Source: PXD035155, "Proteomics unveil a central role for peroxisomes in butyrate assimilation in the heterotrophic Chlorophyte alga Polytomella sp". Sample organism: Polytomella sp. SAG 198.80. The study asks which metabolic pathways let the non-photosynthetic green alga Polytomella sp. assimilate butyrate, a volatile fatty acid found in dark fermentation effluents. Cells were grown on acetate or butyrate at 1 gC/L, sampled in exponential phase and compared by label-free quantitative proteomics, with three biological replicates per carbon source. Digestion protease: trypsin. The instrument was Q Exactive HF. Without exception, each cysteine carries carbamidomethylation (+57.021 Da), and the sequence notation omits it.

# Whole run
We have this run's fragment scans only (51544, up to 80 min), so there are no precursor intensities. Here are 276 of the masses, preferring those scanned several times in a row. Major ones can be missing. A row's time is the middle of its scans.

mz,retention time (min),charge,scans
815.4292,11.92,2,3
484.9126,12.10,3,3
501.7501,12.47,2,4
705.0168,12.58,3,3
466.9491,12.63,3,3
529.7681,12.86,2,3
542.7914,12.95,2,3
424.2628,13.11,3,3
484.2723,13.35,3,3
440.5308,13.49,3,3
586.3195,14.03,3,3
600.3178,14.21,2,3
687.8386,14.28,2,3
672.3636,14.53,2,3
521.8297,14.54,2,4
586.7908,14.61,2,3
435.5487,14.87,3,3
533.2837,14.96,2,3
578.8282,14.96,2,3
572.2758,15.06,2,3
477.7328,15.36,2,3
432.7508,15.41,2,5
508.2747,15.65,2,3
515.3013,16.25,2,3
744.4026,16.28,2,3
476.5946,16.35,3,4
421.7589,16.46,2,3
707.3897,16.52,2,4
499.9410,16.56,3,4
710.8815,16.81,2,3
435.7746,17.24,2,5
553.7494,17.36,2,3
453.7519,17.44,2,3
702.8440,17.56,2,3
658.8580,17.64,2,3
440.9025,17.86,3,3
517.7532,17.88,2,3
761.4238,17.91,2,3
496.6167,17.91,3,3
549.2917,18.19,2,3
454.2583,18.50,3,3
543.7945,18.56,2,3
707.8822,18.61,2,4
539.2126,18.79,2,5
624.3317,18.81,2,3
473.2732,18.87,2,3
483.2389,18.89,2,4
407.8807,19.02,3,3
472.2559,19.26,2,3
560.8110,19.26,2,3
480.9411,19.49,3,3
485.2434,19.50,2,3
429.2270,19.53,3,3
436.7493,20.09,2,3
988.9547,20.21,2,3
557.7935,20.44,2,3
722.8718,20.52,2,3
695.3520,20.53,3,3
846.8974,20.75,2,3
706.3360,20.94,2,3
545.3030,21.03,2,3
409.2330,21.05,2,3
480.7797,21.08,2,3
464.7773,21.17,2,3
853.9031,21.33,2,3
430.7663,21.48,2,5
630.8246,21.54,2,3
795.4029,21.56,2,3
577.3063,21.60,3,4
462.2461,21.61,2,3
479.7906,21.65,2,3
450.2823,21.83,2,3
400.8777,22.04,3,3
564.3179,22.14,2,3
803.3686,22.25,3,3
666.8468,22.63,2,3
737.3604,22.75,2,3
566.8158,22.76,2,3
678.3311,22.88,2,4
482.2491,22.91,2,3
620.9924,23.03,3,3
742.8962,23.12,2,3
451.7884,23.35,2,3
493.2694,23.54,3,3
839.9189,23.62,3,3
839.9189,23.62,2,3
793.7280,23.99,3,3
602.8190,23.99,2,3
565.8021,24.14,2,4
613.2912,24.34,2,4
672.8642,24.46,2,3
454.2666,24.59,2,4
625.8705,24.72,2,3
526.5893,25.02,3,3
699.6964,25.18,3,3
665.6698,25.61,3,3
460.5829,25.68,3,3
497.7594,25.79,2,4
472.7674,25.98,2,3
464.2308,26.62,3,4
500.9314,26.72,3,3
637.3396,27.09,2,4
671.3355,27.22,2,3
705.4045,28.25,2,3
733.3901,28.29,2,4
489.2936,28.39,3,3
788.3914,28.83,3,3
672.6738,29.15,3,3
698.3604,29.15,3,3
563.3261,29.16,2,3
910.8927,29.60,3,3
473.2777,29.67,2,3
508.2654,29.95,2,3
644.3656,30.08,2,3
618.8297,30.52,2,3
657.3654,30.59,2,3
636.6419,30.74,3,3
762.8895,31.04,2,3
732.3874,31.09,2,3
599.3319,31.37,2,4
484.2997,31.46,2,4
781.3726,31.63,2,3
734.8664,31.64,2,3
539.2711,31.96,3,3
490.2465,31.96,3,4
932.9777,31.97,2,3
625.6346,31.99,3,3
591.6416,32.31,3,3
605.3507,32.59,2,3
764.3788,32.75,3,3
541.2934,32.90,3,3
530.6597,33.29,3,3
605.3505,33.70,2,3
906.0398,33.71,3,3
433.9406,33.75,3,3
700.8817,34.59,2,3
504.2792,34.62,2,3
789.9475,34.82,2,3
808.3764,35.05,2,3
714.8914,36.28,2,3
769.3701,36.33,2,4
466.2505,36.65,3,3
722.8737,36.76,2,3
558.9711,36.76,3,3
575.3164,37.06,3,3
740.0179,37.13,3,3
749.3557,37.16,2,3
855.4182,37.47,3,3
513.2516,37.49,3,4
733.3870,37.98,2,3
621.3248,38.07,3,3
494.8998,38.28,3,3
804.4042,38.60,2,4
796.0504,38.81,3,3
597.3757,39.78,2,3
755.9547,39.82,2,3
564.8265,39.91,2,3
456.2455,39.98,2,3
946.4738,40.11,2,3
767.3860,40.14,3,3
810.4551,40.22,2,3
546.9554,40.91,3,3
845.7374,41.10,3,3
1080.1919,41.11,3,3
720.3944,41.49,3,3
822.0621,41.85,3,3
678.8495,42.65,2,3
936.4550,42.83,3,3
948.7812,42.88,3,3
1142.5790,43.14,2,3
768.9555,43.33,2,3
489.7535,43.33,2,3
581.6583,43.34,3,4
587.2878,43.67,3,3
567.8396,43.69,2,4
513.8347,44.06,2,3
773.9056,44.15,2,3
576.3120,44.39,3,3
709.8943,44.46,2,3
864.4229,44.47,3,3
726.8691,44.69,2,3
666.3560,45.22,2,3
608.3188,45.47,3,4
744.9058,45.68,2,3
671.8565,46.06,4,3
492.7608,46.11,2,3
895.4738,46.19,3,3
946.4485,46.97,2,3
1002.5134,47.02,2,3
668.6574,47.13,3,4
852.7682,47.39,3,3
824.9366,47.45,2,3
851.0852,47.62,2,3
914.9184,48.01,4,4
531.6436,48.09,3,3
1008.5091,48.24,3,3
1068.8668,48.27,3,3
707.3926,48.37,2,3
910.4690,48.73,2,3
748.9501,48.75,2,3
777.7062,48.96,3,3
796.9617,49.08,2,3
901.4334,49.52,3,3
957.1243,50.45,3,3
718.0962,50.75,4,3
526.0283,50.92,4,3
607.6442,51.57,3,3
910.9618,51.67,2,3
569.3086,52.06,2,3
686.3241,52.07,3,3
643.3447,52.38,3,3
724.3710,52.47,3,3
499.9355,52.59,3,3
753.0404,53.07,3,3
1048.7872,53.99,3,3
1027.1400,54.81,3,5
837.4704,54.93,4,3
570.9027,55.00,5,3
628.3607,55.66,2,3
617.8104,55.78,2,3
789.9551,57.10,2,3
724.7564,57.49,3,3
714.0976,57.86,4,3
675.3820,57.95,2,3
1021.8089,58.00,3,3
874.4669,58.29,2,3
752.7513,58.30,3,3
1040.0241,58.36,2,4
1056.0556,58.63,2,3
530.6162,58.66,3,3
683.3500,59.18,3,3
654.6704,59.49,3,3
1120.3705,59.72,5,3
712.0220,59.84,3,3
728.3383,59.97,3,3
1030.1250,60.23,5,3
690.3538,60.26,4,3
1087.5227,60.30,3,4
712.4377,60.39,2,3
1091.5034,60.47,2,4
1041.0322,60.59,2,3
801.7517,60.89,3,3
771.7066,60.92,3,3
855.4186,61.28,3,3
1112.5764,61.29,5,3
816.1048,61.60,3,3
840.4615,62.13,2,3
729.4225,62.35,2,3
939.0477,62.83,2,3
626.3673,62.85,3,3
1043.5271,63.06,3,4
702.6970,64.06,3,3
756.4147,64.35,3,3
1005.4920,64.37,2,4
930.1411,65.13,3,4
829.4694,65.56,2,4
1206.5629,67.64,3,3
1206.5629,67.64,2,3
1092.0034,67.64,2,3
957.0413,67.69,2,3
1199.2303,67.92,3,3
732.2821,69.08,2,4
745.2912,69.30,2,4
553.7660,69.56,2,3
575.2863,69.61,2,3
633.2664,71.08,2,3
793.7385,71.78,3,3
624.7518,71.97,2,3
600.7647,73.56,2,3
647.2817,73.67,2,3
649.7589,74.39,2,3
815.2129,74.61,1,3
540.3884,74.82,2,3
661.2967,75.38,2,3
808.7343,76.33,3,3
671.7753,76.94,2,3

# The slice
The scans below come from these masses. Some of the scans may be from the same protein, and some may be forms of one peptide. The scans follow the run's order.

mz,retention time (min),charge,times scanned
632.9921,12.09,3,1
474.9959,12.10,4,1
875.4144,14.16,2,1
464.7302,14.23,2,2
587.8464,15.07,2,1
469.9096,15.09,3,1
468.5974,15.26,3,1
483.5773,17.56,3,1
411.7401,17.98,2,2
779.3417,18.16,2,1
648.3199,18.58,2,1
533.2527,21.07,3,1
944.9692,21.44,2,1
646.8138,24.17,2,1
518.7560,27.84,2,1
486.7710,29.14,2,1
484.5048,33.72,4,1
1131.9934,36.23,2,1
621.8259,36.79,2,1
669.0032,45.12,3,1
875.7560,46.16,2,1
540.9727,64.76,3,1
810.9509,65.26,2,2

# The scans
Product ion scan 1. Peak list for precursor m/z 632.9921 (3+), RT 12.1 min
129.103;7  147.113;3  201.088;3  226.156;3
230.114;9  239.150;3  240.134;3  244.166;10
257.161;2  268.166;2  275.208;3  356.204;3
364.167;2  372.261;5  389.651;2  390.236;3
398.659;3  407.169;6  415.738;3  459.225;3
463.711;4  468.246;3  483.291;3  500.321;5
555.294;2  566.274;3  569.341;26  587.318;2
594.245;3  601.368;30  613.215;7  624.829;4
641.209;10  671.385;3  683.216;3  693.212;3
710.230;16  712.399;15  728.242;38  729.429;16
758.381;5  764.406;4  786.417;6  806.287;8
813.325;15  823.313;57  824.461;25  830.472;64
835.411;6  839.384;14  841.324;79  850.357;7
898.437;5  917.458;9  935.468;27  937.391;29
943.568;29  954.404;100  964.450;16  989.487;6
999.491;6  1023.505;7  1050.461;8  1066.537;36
Proposed sequence: DNCNHSILLTQTQKPK (99%)
Interpreted peaks: 147.113 -> y1, 244.166 -> y2, 372.261 -> y3, 500.321 -> y4, 601.368 -> y5, 729.429 -> y6, 830.472 -> y7, 415.738 -> y7^2, 943.568 -> y8, 641.209 -> b5, 728.242 -> b6, 841.324 -> b7, 954.404 -> b8, 129.103 -> y1-H2O, 226.156 -> y2-H2O, 483.291 -> y4-NH3, 712.399 -> y6-NH3, 710.230 -> b6-H2O, 823.313 -> b7-H2O, 937.391 -> b8-NH3, 1050.461 -> b9-NH3, 613.215 -> a5, 230.114 -> int. TQ, 257.161 -> int. QK

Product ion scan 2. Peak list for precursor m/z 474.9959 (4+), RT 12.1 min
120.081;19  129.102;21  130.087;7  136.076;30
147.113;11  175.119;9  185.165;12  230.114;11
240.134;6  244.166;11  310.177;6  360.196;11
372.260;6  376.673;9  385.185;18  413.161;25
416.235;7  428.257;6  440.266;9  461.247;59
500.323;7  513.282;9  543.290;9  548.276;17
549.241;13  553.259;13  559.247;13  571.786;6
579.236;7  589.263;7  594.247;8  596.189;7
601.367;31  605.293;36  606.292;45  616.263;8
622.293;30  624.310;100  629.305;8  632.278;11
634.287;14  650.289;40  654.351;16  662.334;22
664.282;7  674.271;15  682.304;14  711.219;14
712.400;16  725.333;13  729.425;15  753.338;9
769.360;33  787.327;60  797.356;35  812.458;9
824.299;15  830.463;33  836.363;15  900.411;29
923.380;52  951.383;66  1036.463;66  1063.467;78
The same neutral mass as scan 1, at another charge and at about the same time. Shared peaks include that scan's y1, y2, y3, y4, y5, y6 and y7.
Proposed sequence: DNCNHSILLTQTQKPK (90%)
Interpreted peaks: 147.113 -> y1, 244.166 -> y2, 372.260 -> y3, 500.323 -> y4, 601.367 -> y5, 729.425 -> y6, 830.463 -> y7, 129.102 -> y1-H2O, 130.087 -> y1-NH3, 712.400 -> y6-NH3, 812.458 -> y7-H2O, 711.219 -> b6-NH3, 824.299 -> b7-NH3

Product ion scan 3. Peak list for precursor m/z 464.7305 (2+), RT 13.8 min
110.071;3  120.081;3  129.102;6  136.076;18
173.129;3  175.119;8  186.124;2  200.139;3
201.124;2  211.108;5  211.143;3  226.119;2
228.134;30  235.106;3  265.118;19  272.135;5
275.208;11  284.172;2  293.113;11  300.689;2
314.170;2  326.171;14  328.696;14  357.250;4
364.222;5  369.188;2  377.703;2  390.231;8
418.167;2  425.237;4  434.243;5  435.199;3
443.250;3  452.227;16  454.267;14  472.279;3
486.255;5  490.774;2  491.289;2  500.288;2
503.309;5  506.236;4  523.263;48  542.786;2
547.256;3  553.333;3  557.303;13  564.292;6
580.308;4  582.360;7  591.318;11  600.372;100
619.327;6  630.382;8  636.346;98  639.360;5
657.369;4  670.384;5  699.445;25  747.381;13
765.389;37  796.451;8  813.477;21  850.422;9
Proposed sequence: YEIAYNR (99%)
Interpreted peaks: 175.119 -> y1, 452.227 -> y3, 523.263 -> y4, 636.346 -> y5, 765.389 -> y6, 293.113 -> b2, 272.135 -> y2-NH3, 435.199 -> y3-NH3, 506.236 -> y4-NH3, 747.381 -> y6-H2O, 265.118 -> a2, 235.106 -> int. AY, 314.170 -> int. EIA, 136.076 -> imm Y

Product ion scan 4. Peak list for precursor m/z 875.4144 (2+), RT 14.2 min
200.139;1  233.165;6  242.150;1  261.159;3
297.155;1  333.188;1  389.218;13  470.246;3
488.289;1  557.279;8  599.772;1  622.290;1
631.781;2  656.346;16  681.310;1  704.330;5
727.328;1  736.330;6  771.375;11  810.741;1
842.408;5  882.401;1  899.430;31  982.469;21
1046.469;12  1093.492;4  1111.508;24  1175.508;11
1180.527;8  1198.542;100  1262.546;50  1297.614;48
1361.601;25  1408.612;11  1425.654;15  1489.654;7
Proposed sequence: not identified

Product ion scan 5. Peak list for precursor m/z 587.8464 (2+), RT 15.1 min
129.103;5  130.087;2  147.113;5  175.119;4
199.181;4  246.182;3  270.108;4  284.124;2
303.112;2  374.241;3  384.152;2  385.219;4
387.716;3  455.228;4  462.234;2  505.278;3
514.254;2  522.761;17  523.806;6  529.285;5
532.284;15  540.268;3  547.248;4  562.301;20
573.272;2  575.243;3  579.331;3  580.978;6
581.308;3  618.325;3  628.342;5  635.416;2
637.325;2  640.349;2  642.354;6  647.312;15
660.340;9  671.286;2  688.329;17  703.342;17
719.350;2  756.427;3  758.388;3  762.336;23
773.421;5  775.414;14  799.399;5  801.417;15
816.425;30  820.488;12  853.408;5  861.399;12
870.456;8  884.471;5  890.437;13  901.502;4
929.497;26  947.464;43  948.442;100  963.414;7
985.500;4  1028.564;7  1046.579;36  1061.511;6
Proposed sequence: KPEGQYLLVK (99%)
Interpreted peaks: 147.113 -> y1, 246.182 -> y2, 635.416 -> y5, 820.488 -> y7, 1046.579 -> y9, 523.806 -> y9^2, 540.268 -> b5, 703.342 -> b6, 816.425 -> b7, 929.497 -> b8, 1028.564 -> b9, 129.103 -> y1-H2O, 130.087 -> y1-NH3, 799.399 -> b7-NH3, 579.331 -> parent-NH3^2, 284.124 -> int. PEG, 462.234 -> int. GQYL, 575.243 -> int. PEGQY, 688.329 -> int. PEGQYL

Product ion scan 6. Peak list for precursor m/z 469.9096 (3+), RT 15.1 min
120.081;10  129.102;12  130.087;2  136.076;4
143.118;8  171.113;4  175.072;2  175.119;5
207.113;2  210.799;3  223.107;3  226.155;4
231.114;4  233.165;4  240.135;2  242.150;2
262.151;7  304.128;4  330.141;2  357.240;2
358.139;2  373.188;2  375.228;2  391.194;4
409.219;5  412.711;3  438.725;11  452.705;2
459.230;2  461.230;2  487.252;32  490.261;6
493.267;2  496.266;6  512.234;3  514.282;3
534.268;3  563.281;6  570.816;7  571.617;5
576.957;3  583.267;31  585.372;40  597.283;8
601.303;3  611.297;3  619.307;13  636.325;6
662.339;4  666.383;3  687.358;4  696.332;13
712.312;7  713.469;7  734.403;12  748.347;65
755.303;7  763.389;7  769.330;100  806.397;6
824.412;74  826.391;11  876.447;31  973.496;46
Proposed sequence: SSFLPKEEVESR (99%)
Interpreted peaks: 175.119 -> y1, 262.151 -> y2, 391.194 -> y3, 490.261 -> y4, 619.307 -> y5, 748.347 -> y6, 876.447 -> y7, 438.725 -> y7^2, 973.496 -> y8, 487.252 -> y8^2, 175.072 -> b2, 373.188 -> y3-H2O, 304.128 -> b3-H2O, 120.081 -> imm F

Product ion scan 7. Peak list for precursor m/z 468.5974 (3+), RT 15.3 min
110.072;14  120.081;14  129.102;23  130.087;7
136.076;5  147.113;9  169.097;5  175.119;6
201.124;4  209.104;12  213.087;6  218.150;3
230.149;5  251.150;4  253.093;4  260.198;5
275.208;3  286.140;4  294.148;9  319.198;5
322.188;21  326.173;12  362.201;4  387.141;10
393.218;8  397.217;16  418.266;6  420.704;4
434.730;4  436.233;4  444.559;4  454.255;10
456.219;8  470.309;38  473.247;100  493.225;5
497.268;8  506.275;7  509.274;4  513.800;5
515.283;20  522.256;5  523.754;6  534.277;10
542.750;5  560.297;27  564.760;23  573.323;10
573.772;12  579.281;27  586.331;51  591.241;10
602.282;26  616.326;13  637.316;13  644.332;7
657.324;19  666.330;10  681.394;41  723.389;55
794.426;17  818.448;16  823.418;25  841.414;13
Proposed sequence: KGVPDLAHLPSNR (99%)
Interpreted peaks: 175.119 -> y1, 473.247 -> y4, 586.331 -> y5, 723.389 -> y6, 362.201 -> y6^2, 794.426 -> y7, 454.255 -> y8^2, 560.297 -> y10^2, 497.268 -> b5, 681.394 -> b7, 818.448 -> b8, 456.219 -> y4-NH3, 169.097 -> b2-NH3, 506.275 -> b10-NH3^2, 209.104 -> int. AH, 213.087 -> int. PD, 251.150 -> int. HL, 322.188 -> int. LAH, 326.173 -> int. PDL, 110.072 -> imm H

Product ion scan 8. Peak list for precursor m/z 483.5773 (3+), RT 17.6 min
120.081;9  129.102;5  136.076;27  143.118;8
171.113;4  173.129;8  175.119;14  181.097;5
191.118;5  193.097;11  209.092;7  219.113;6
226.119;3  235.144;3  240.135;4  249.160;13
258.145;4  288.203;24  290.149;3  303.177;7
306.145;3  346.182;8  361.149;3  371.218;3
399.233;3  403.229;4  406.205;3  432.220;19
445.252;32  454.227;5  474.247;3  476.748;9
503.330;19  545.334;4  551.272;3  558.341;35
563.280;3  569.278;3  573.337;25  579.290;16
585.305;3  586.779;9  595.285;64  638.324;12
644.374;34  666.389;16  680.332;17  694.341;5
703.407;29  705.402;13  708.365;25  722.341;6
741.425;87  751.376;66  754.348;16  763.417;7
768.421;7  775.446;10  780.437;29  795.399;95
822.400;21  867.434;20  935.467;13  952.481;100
Proposed sequence: YLGYGDNYSIKR (98%)
Interpreted peaks: 175.119 -> y1, 503.330 -> y4, 666.389 -> y5, 780.437 -> y6, 952.481 -> y8, 476.748 -> y8^2, 586.779 -> y10^2, 763.417 -> y6-NH3, 935.467 -> y8-NH3, 249.160 -> a2, 136.076 -> imm Y

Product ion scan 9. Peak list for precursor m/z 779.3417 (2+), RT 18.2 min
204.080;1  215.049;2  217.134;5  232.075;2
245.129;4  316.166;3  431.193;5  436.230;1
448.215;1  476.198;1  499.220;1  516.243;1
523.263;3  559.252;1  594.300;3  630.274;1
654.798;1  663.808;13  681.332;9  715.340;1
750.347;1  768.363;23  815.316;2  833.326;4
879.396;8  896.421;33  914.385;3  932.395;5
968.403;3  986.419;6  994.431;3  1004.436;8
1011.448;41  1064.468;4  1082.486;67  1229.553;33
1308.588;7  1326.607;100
Proposed sequence: ACPFADQSSASGGFR (99%)
Interpreted peaks: 436.230 -> y4, 523.263 -> y5, 594.300 -> y6, 681.332 -> y7, 768.363 -> y8, 896.421 -> y9, 1011.448 -> y10, 1082.486 -> y11, 1229.553 -> y12, 1326.607 -> y13, 663.808 -> y13^2, 232.075 -> b2, 476.198 -> b4, 750.347 -> y8-H2O, 879.396 -> y9-NH3, 994.431 -> y10-NH3, 1064.468 -> y11-H2O, 1308.588 -> y13-H2O, 654.798 -> y13-H2O^2, 204.080 -> a2, 217.134 -> int. PF-CO, 245.129 -> int. PF, 316.166 -> int. PFA, 431.193 -> int. PFAD, 559.252 -> int. PFADQ

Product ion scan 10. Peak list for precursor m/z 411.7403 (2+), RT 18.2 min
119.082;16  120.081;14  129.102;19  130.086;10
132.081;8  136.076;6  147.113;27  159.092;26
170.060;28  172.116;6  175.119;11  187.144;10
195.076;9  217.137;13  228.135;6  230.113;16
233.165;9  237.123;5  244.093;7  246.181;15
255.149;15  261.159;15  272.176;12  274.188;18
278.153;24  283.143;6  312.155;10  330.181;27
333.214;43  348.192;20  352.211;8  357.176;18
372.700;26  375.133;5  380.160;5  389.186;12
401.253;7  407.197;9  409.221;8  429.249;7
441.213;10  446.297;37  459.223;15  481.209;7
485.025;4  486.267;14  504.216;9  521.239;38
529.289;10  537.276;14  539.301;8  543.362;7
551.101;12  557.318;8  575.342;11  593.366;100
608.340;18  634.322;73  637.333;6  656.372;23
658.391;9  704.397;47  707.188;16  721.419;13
Proposed sequence: TQFLSVK (99%)
Interpreted peaks: 147.113 -> y1, 246.181 -> y2, 333.214 -> y3, 446.297 -> y4, 593.366 -> y5, 721.419 -> y6, 230.113 -> b2, 129.102 -> y1-H2O, 130.086 -> y1-NH3, 704.397 -> y6-NH3, 352.211 -> y6-H2O^2, 330.181 -> int. FLS-H2O, 348.192 -> int. FLS, 120.081 -> imm F

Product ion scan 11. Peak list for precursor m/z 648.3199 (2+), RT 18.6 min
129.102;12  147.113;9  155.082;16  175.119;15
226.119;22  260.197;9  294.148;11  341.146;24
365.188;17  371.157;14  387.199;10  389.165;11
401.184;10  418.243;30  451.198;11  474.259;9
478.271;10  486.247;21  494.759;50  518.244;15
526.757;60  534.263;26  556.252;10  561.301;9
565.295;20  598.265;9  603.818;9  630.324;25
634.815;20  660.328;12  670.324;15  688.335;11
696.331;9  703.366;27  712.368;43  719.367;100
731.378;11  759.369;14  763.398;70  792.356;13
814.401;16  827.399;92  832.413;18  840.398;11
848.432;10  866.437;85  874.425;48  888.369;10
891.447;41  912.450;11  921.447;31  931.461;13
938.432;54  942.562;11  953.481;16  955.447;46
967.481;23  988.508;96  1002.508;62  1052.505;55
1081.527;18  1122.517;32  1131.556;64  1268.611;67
Proposed sequence: ATAPQDFSLAM(+15.99)K (99%)
Interpreted peaks: 147.113 -> y1, 294.148 -> y2, 365.188 -> y3, 478.271 -> y4, 565.295 -> y5, 712.368 -> y6, 827.399 -> y7, 955.447 -> y8, 1052.505 -> y9, 526.757 -> y9^2, 931.461 -> b9, 1002.508 -> b10, 129.102 -> y1-H2O, 763.398 -> y7-CH4SO, 938.432 -> y8-NH3, 988.508 -> y9-CH4SO, 494.759 -> y9-CH4SO^2, 518.244 -> y9-NH3^2, 155.082 -> b2-H2O, 226.119 -> b3-H2O, 341.146 -> int. PQD, 688.335 -> int. PQDFSL

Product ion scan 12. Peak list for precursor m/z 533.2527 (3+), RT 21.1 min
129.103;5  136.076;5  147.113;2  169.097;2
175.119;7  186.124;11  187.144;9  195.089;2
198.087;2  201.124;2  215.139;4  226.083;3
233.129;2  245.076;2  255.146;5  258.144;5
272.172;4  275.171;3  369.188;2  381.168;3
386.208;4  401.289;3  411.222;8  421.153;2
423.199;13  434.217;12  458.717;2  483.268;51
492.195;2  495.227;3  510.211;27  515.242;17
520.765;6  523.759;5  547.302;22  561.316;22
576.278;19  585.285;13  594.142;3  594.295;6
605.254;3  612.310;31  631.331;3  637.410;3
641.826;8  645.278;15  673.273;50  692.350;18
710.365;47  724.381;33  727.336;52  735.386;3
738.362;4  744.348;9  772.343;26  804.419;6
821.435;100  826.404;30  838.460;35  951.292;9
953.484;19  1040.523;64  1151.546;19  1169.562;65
Proposed sequence: HGWEYVVDEPNPR (99%)
Interpreted peaks: 175.119 -> y1, 272.172 -> y2, 483.268 -> y4, 612.310 -> y5, 727.336 -> y6, 826.404 -> y7, 195.089 -> b2, 381.168 -> b3, 510.211 -> b4, 673.273 -> b5, 772.343 -> b6, 255.146 -> y2-NH3, 369.188 -> y3-NH3, 594.295 -> y5-H2O, 492.195 -> b4-H2O, 645.278 -> a5, 744.348 -> a6, 136.076 -> imm Y
Likely interfering peptide: NVTLESDKYICVR [z=3] - 434.217 -> y3, 547.302 -> y4, 710.365 -> y5, 838.460 -> y6, 953.484 -> y7, 1040.523 -> y8, 1169.562 -> y9

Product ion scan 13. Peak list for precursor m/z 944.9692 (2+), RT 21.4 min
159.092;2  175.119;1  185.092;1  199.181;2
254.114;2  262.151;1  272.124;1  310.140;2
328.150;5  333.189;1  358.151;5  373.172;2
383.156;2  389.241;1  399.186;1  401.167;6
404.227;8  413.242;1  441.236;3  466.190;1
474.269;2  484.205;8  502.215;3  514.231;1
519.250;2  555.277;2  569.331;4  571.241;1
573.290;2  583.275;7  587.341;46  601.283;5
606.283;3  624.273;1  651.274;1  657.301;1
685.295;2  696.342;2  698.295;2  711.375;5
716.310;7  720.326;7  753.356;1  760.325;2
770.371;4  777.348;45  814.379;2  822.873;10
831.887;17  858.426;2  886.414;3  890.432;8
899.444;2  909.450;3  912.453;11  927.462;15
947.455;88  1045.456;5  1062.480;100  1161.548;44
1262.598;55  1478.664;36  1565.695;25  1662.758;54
Proposed sequence: ILPSSETVDGLGNSDAASR (99%)
Interpreted peaks: 175.119 -> y1, 262.151 -> y2, 333.189 -> y3, 404.227 -> y4, 519.250 -> y5, 606.283 -> y6, 720.326 -> y7, 777.348 -> y8, 890.432 -> y9, 947.455 -> y10, 1062.480 -> y11, 1161.548 -> y12, 1262.598 -> y13, 1478.664 -> y15, 1565.695 -> y16, 1662.758 -> y17, 831.887 -> y17^2, 760.325 -> y8-NH3, 1045.456 -> y11-NH3, 822.873 -> y17-H2O^2, 199.181 -> a2, 185.092 -> int. PS, 254.114 -> int. PSS-H2O, 272.124 -> int. PSS, 373.172 -> int. TVDG, 401.167 -> int. PSSE, 502.215 -> int. PSSET, 601.283 -> int. PSSETV

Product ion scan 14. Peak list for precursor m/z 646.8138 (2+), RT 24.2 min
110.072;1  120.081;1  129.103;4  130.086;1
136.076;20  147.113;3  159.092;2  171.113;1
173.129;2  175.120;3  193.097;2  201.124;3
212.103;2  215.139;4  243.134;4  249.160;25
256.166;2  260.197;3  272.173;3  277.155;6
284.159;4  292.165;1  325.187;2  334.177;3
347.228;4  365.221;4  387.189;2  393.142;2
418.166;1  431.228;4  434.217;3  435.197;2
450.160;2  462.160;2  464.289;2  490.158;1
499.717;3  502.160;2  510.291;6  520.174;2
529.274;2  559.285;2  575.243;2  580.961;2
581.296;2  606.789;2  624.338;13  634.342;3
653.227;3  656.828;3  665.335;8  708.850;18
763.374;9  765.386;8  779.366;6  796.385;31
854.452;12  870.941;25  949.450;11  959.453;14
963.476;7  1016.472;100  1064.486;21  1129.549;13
Against scan 8, this peptide measures about 156.10 Da lighter. Moved by the same mass: scan 8's y4 to 347.228 (y3 here), y5 to 510.291 (y4 here), y6 to 624.338 (y5 here), y8 to 796.385 (y7 here).
Proposed sequence: YLGYGDNYSIK (99%)
Interpreted peaks: 147.113 -> y1, 260.197 -> y2, 347.228 -> y3, 510.291 -> y4, 624.338 -> y5, 796.385 -> y7, 959.453 -> y8, 1016.472 -> y9, 1129.549 -> y10, 277.155 -> b2, 334.177 -> b3, 129.103 -> y1-H2O, 130.086 -> y1-NH3, 779.366 -> y7-NH3, 249.160 -> a2, 171.113 -> int. LG, 173.129 -> int. SI-CO, 201.124 -> int. SI, 393.142 -> int. DNY, 450.160 -> int. YGDN, 136.076 -> imm Y

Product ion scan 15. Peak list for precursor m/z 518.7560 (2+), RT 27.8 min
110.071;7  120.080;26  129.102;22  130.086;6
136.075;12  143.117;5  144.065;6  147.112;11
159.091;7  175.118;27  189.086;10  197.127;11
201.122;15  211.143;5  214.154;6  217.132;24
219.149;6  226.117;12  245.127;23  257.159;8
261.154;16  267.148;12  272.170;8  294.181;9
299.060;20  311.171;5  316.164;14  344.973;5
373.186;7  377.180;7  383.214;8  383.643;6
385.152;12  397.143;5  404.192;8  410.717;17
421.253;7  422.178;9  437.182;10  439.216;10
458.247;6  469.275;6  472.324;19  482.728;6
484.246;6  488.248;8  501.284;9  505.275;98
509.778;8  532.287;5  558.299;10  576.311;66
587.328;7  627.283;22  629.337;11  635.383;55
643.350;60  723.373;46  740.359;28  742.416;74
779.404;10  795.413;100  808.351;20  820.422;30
Proposed sequence: DTPFAPFNK (99%)
Interpreted peaks: 147.112 -> y1, 261.154 -> y2, 505.275 -> y4, 576.311 -> y5, 723.373 -> y6, 820.422 -> y7, 410.717 -> y7^2, 129.102 -> y1-H2O, 130.086 -> y1-NH3, 488.248 -> y4-NH3, 189.086 -> a2, 316.164 -> int. PFA, 120.080 -> imm F

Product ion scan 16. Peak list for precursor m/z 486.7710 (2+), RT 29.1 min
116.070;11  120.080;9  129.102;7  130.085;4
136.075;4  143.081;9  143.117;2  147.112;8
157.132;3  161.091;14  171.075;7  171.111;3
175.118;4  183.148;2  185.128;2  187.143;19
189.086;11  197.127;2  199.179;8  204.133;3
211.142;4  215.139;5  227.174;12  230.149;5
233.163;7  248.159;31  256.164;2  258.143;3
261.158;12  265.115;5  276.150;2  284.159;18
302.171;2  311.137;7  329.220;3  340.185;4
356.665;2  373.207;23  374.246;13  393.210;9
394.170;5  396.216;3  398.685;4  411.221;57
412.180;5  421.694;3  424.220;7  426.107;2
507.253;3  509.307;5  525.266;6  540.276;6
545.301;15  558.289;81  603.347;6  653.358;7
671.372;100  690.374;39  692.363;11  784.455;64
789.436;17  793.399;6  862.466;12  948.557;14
Proposed sequence: STLLFYTK (99%)
Interpreted peaks: 147.112 -> y1, 248.159 -> y2, 411.221 -> y3, 558.289 -> y4, 671.372 -> y5, 784.455 -> y6, 189.086 -> b2, 302.171 -> b3, 129.102 -> y1-H2O, 130.085 -> y1-NH3, 230.149 -> y2-H2O, 393.210 -> y3-H2O, 540.276 -> y4-H2O, 653.358 -> y5-H2O, 171.075 -> b2-H2O, 284.159 -> b3-H2O, 161.091 -> a2, 187.143 -> int. TL-CO, 197.127 -> int. TL-H2O, 199.179 -> int. LL-CO, 215.139 -> int. TL, 227.174 -> int. LL, 233.163 -> int. LF-CO, 261.158 -> int. LF, 265.115 -> int. YT, 311.137 -> int. FY, 424.220 -> int. LFY, 525.266 -> int. LFYT, 120.080 -> imm F, 136.075 -> imm Y

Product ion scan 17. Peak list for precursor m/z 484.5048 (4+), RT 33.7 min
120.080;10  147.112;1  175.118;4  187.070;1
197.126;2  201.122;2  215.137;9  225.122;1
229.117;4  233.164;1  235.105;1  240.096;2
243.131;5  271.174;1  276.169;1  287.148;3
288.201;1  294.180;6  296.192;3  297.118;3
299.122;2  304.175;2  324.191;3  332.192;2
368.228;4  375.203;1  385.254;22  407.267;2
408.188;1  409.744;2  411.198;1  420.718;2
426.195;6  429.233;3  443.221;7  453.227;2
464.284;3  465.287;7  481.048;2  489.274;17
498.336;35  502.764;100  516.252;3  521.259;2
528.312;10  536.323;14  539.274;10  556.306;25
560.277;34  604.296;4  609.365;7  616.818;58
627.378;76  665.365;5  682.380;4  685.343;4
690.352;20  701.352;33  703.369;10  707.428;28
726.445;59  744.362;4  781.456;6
Proposed sequence: KGEQLFLDFRPDSNLR (99%)
Interpreted peaks: 175.118 -> y1, 288.201 -> y2, 489.274 -> y4, 604.296 -> y5, 701.352 -> y6, 429.233 -> y7^2, 502.764 -> y8^2, 560.277 -> y9^2, 616.818 -> y10^2, 690.352 -> y11^2, 443.221 -> b4, 556.306 -> b5, 703.369 -> b6, 271.174 -> y2-NH3, 420.718 -> y7-NH3^2, 426.195 -> b4-NH3, 539.274 -> b5-NH3, 528.312 -> a5, 187.070 -> int. GE, 201.122 -> int. LD-CO, 229.117 -> int. LD, 304.175 -> int. FR, 516.252 -> int. DFRP, 120.080 -> imm F
Likely interfering peptide: ELVELPLR [z=2] - 243.131 -> b2, 385.254 -> y3, 498.336 -> y4, 627.378 -> y5, 726.445 -> y6

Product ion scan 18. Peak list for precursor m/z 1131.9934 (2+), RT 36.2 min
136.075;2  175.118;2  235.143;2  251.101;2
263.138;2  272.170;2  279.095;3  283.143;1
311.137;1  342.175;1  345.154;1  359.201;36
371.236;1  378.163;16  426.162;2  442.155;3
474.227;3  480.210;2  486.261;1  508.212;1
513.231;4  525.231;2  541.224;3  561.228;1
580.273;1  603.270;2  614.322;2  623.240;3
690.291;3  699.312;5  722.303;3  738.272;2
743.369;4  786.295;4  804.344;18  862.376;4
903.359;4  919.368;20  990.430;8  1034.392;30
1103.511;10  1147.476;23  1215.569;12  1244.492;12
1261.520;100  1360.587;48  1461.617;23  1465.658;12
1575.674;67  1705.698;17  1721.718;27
Proposed sequence: VYDYFNTVNLDDNSEDPSR (99%)
Interpreted peaks: 175.118 -> y1, 359.201 -> y3, 474.227 -> y4, 603.270 -> y5, 804.344 -> y7, 919.368 -> y8, 1034.392 -> y9, 1147.476 -> y10, 1261.520 -> y11, 1360.587 -> y12, 1575.674 -> y14, 263.138 -> b2, 378.163 -> b3, 541.224 -> b4, 342.175 -> y3-NH3, 1244.492 -> y11-NH3, 235.143 -> a2, 513.231 -> a4, 251.101 -> int. YD-CO, 279.095 -> int. YD, 283.143 -> int. YF-CO, 311.137 -> int. YF, 426.162 -> int. DYF, 442.155 -> int. YDY, 136.075 -> imm Y

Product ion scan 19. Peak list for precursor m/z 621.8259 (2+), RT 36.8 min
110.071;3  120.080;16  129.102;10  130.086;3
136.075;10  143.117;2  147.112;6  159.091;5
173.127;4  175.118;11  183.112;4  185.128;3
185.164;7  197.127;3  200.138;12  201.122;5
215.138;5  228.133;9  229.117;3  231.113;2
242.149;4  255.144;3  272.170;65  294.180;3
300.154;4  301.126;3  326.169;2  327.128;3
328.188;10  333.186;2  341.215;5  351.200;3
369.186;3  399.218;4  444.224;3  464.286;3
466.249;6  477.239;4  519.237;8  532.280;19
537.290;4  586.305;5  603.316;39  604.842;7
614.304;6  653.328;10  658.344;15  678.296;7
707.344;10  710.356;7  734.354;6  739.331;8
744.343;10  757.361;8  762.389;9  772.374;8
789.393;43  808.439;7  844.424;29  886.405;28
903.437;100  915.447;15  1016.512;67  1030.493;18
Proposed sequence: VLDAWSLADPR (99%)
Interpreted peaks: 175.118 -> y1, 272.170 -> y2, 658.344 -> y6, 844.424 -> y7, 915.447 -> y8, 1030.493 -> y9, 328.188 -> b3, 399.218 -> b4, 255.144 -> y2-NH3, 369.186 -> y3-H2O, 185.164 -> a2, 300.154 -> int. LDA, 159.091 -> imm W

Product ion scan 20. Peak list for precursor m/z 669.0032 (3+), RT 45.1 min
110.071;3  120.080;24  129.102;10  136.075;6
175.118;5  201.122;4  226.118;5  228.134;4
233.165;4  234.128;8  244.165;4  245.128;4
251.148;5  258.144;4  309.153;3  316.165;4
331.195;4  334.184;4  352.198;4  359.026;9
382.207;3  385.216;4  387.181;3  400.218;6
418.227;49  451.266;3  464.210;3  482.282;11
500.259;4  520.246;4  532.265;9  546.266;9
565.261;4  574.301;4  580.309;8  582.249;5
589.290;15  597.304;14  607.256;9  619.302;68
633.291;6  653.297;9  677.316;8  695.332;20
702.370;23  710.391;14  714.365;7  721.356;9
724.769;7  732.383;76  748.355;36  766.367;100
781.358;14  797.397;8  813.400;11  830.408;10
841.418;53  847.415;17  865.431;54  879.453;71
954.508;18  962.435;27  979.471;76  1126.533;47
Proposed sequence: IHTVEDAVNFFISNPSSK (99%)
Interpreted peaks: 418.227 -> y4, 532.265 -> y5, 619.302 -> y6, 732.383 -> y7, 879.453 -> y8, 251.148 -> b2, 352.198 -> b3, 451.266 -> b4, 580.309 -> b5, 695.332 -> b6, 766.367 -> b7, 865.431 -> b8, 979.471 -> b9, 1126.533 -> b10, 129.102 -> y1-H2O, 400.218 -> y4-H2O, 714.365 -> y7-H2O, 334.184 -> b3-H2O, 677.316 -> b6-H2O, 748.355 -> b7-H2O, 847.415 -> b8-H2O, 962.435 -> b9-NH3, 201.122 -> int. TV, 110.071 -> imm H, 120.080 -> imm F

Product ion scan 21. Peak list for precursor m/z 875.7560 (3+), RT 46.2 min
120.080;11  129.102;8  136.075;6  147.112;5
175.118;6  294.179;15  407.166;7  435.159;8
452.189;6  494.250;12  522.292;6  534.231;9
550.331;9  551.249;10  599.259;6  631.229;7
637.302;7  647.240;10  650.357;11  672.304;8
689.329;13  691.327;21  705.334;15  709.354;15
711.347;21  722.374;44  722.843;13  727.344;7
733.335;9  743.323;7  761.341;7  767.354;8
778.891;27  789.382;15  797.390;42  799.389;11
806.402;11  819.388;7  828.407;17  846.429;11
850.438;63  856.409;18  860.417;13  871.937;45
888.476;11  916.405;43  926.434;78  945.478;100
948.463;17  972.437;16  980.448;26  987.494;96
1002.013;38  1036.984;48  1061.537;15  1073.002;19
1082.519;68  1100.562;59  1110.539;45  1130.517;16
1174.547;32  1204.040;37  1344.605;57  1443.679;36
Proposed sequence: VASM(+15.99)GCLFSVIVAEARPDDEGSGLK isolated at M+1 (90%)
Interpreted peaks: 147.112 -> y1, 705.334 -> y7, 637.302 -> y12^2, 1344.605 -> y13, 1443.679 -> y14, 778.891 -> y15^2, 871.937 -> y17^2, 945.478 -> y18^2, 1002.013 -> y19^2, 1110.539 -> y21^2, 1082.519 -> b20^2, 129.102 -> y1-H2O, 1174.547 -> b23-NH3^2, 120.080 -> imm F

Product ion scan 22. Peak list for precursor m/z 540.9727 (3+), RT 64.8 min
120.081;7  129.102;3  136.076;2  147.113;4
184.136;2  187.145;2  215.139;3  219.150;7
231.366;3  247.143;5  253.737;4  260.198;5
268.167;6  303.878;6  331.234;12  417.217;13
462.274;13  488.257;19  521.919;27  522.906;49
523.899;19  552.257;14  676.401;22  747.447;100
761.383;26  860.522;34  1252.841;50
Proposed sequence: VFATDNLIATLMAIK (99%)
Interpreted peaks: 147.113 -> y1, 260.198 -> y2, 331.234 -> y3, 462.274 -> y4, 676.401 -> y6, 747.447 -> y7, 860.522 -> y8, 247.143 -> b2, 761.383 -> b7, 129.102 -> y1-H2O, 219.150 -> a2, 187.145 -> int. TL-CO, 215.139 -> int. TL, 417.217 -> int. ATLM, 120.081 -> imm F

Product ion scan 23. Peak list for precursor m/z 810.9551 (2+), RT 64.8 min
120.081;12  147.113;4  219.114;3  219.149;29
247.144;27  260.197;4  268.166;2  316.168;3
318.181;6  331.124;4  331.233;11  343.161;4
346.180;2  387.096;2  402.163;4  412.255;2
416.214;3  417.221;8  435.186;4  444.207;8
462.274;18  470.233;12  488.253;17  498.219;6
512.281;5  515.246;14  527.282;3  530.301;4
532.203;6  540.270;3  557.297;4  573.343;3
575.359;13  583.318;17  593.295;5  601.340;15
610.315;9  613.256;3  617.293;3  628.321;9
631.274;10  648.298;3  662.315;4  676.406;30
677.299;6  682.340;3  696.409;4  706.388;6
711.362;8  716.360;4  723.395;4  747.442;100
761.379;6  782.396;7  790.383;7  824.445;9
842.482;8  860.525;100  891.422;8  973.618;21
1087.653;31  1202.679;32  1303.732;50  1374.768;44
Same neutral mass as scan 22, at another charge and at about the same time. The peaks in common include scan 22's b7, y1, y2, y3, y4, y6, y7 and y8.
Proposed sequence: VFATDNLIATLMAIK (99%)
Interpreted peaks: 147.113 -> y1, 260.197 -> y2, 331.233 -> y3, 462.274 -> y4, 575.359 -> y5, 676.406 -> y6, 747.442 -> y7, 860.525 -> y8, 973.618 -> y9, 1087.653 -> y10, 1202.679 -> y11, 1303.732 -> y12, 1374.768 -> y13, 247.144 -> b2, 318.181 -> b3, 648.298 -> b6, 761.379 -> b7, 631.274 -> b6-NH3, 219.149 -> a2, 219.114 -> int. FA, 316.168 -> int. LMA, 331.124 -> int. TDN, 343.161 -> int. DNL, 346.180 -> int. TLM, 402.163 -> int. ATDN, 412.255 -> int. NLIA, 435.186 -> int. FATD, 444.207 -> int. TDNL, 120.081 -> imm F

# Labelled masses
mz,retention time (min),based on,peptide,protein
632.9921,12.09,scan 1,DNCNHSILLTQTQKPK,Eukaryotic translation initiation factor 3 subunit 7 (A0A7S0YMD9)
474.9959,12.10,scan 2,DNCNHSILLTQTQKPK,Eukaryotic translation initiation factor 3 subunit 7 (A0A7S0YMD9)
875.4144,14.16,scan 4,unknown,-
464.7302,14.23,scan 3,YEIAYNR,Dolichyl-diphosphooligosaccharide--protein glycosyltransferase 48 kDa subunit (A0A7S0YD16)
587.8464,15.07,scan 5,KPEGQYLLVK,Eukaryotic translation initiation factor 3 subunit 7 (A0A7S0YMD9)
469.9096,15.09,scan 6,SSFLPKEEVESR,Acyl carrier protein (A0A7S0UWZ2)
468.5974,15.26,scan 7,KGVPDLAHLPSNR,"NADH dehydrogenase [ubiquinone] iron-sulfur protein 4, mitochondrial (A0A7S0VGQ2)"
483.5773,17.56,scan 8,YLGYGDNYSIKR,"NADH dehydrogenase [ubiquinone] iron-sulfur protein 4, mitochondrial (A0A7S0VGQ2)"
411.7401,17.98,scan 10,TQFLSVK,Eukaryotic translation initiation factor 3 subunit 7 (A0A7S0YMD9)
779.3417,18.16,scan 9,ACPFADQSSASGGFR,Eukaryotic translation initiation factor 3 subunit 7 (A0A7S0YMD9)
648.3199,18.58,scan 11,ATAPQDFSLAM(+15.99)K,"NADH dehydrogenase [ubiquinone] iron-sulfur protein 4, mitochondrial (A0A7S0VGQ2)"
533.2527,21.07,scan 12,HGWEYVVDEPNPR,"NADH dehydrogenase [ubiquinone] iron-sulfur protein 4, mitochondrial (A0A7S0VGQ2)"
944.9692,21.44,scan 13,ILPSSETVDGLGNSDAASR,Dolichyl-diphosphooligosaccharide--protein glycosyltransferase 48 kDa subunit (A0A7S0YD16)
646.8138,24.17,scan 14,YLGYGDNYSIK,"NADH dehydrogenase [ubiquinone] iron-sulfur protein 4, mitochondrial (A0A7S0VGQ2)"
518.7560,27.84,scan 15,DTPFAPFNK,Eukaryotic translation initiation factor 3 subunit 7 (A0A7S0YMD9)
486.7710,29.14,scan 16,STLLFYTK,"NADH dehydrogenase [ubiquinone] iron-sulfur protein 4, mitochondrial (A0A7S0VGQ2)"
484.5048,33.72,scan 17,KGEQLFLDFRPDSNLR,Eukaryotic translation initiation factor 3 subunit 7 (A0A7S0YMD9)
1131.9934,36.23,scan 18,VYDYFNTVNLDDNSEDPSR,Dolichyl-diphosphooligosaccharide--protein glycosyltransferase 48 kDa subunit (A0A7S0YD16)
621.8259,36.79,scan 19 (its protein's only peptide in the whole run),VLDAWSLADPR,Uncharacterized protein (A0A7S0VA27) (rests on one peptide)
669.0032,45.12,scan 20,IHTVEDAVNFFISNPSSK,Acyl carrier protein (A0A7S0UWZ2)
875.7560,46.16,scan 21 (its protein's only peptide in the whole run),VASM(+15.99)GCLFSVIVAEARPDDEGSGLK isolated at M+1,Translation initiation factor eIF2B subunit alpha (A0A7S0YAX7) (rests on one peptide)
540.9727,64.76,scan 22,VFATDNLIATLMAIK,Eukaryotic translation initiation factor 3 subunit 7 (A0A7S0YMD9)
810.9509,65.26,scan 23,VFATDNLIATLMAIK,Eukaryotic translation initiation factor 3 subunit 7 (A0A7S0YMD9)

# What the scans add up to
- Scans 1, 2, 5, 9, 10, 15, 17, 22 and 23: 7 peptides of Eukaryotic translation initiation factor 3 subunit 7 (PPAR00522_LOCUS16816, A0A7S0YMD9, Polytomella parva). These scans cover residues 28-36, 229-243, 256-271, 325-339, 370-376, 437-452 and 479-488 of its 526 residues.
- Scans 3, 13 and 18: 3 peptides of Dolichyl-diphosphooligosaccharide--protein glycosyltransferase 48 kDa subunit (PPAR00522_LOCUS204, A0A7S0YD16, Polytomella parva). These scans cover residues 134-152, 287-305 and 399-405 of its 459 residues.
- Scans 6 and 20: 2 peptides of Acyl carrier protein (PPAR00522_LOCUS7841, A0A7S0UWZ2, Polytomella parva). These scans cover residues 39-50 and 106-123 of its 123 residues.
- Scans 7, 8, 11, 12, 14 and 16: 6 peptides of NADH dehydrogenase [ubiquinone] iron-sulfur protein 4, mitochondrial (PPAR00522_LOCUS16427, A0A7S0VGQ2, Polytomella parva). These scans cover residues 24-35, 123-130, 140-152 and 160-184 of its 185 residues.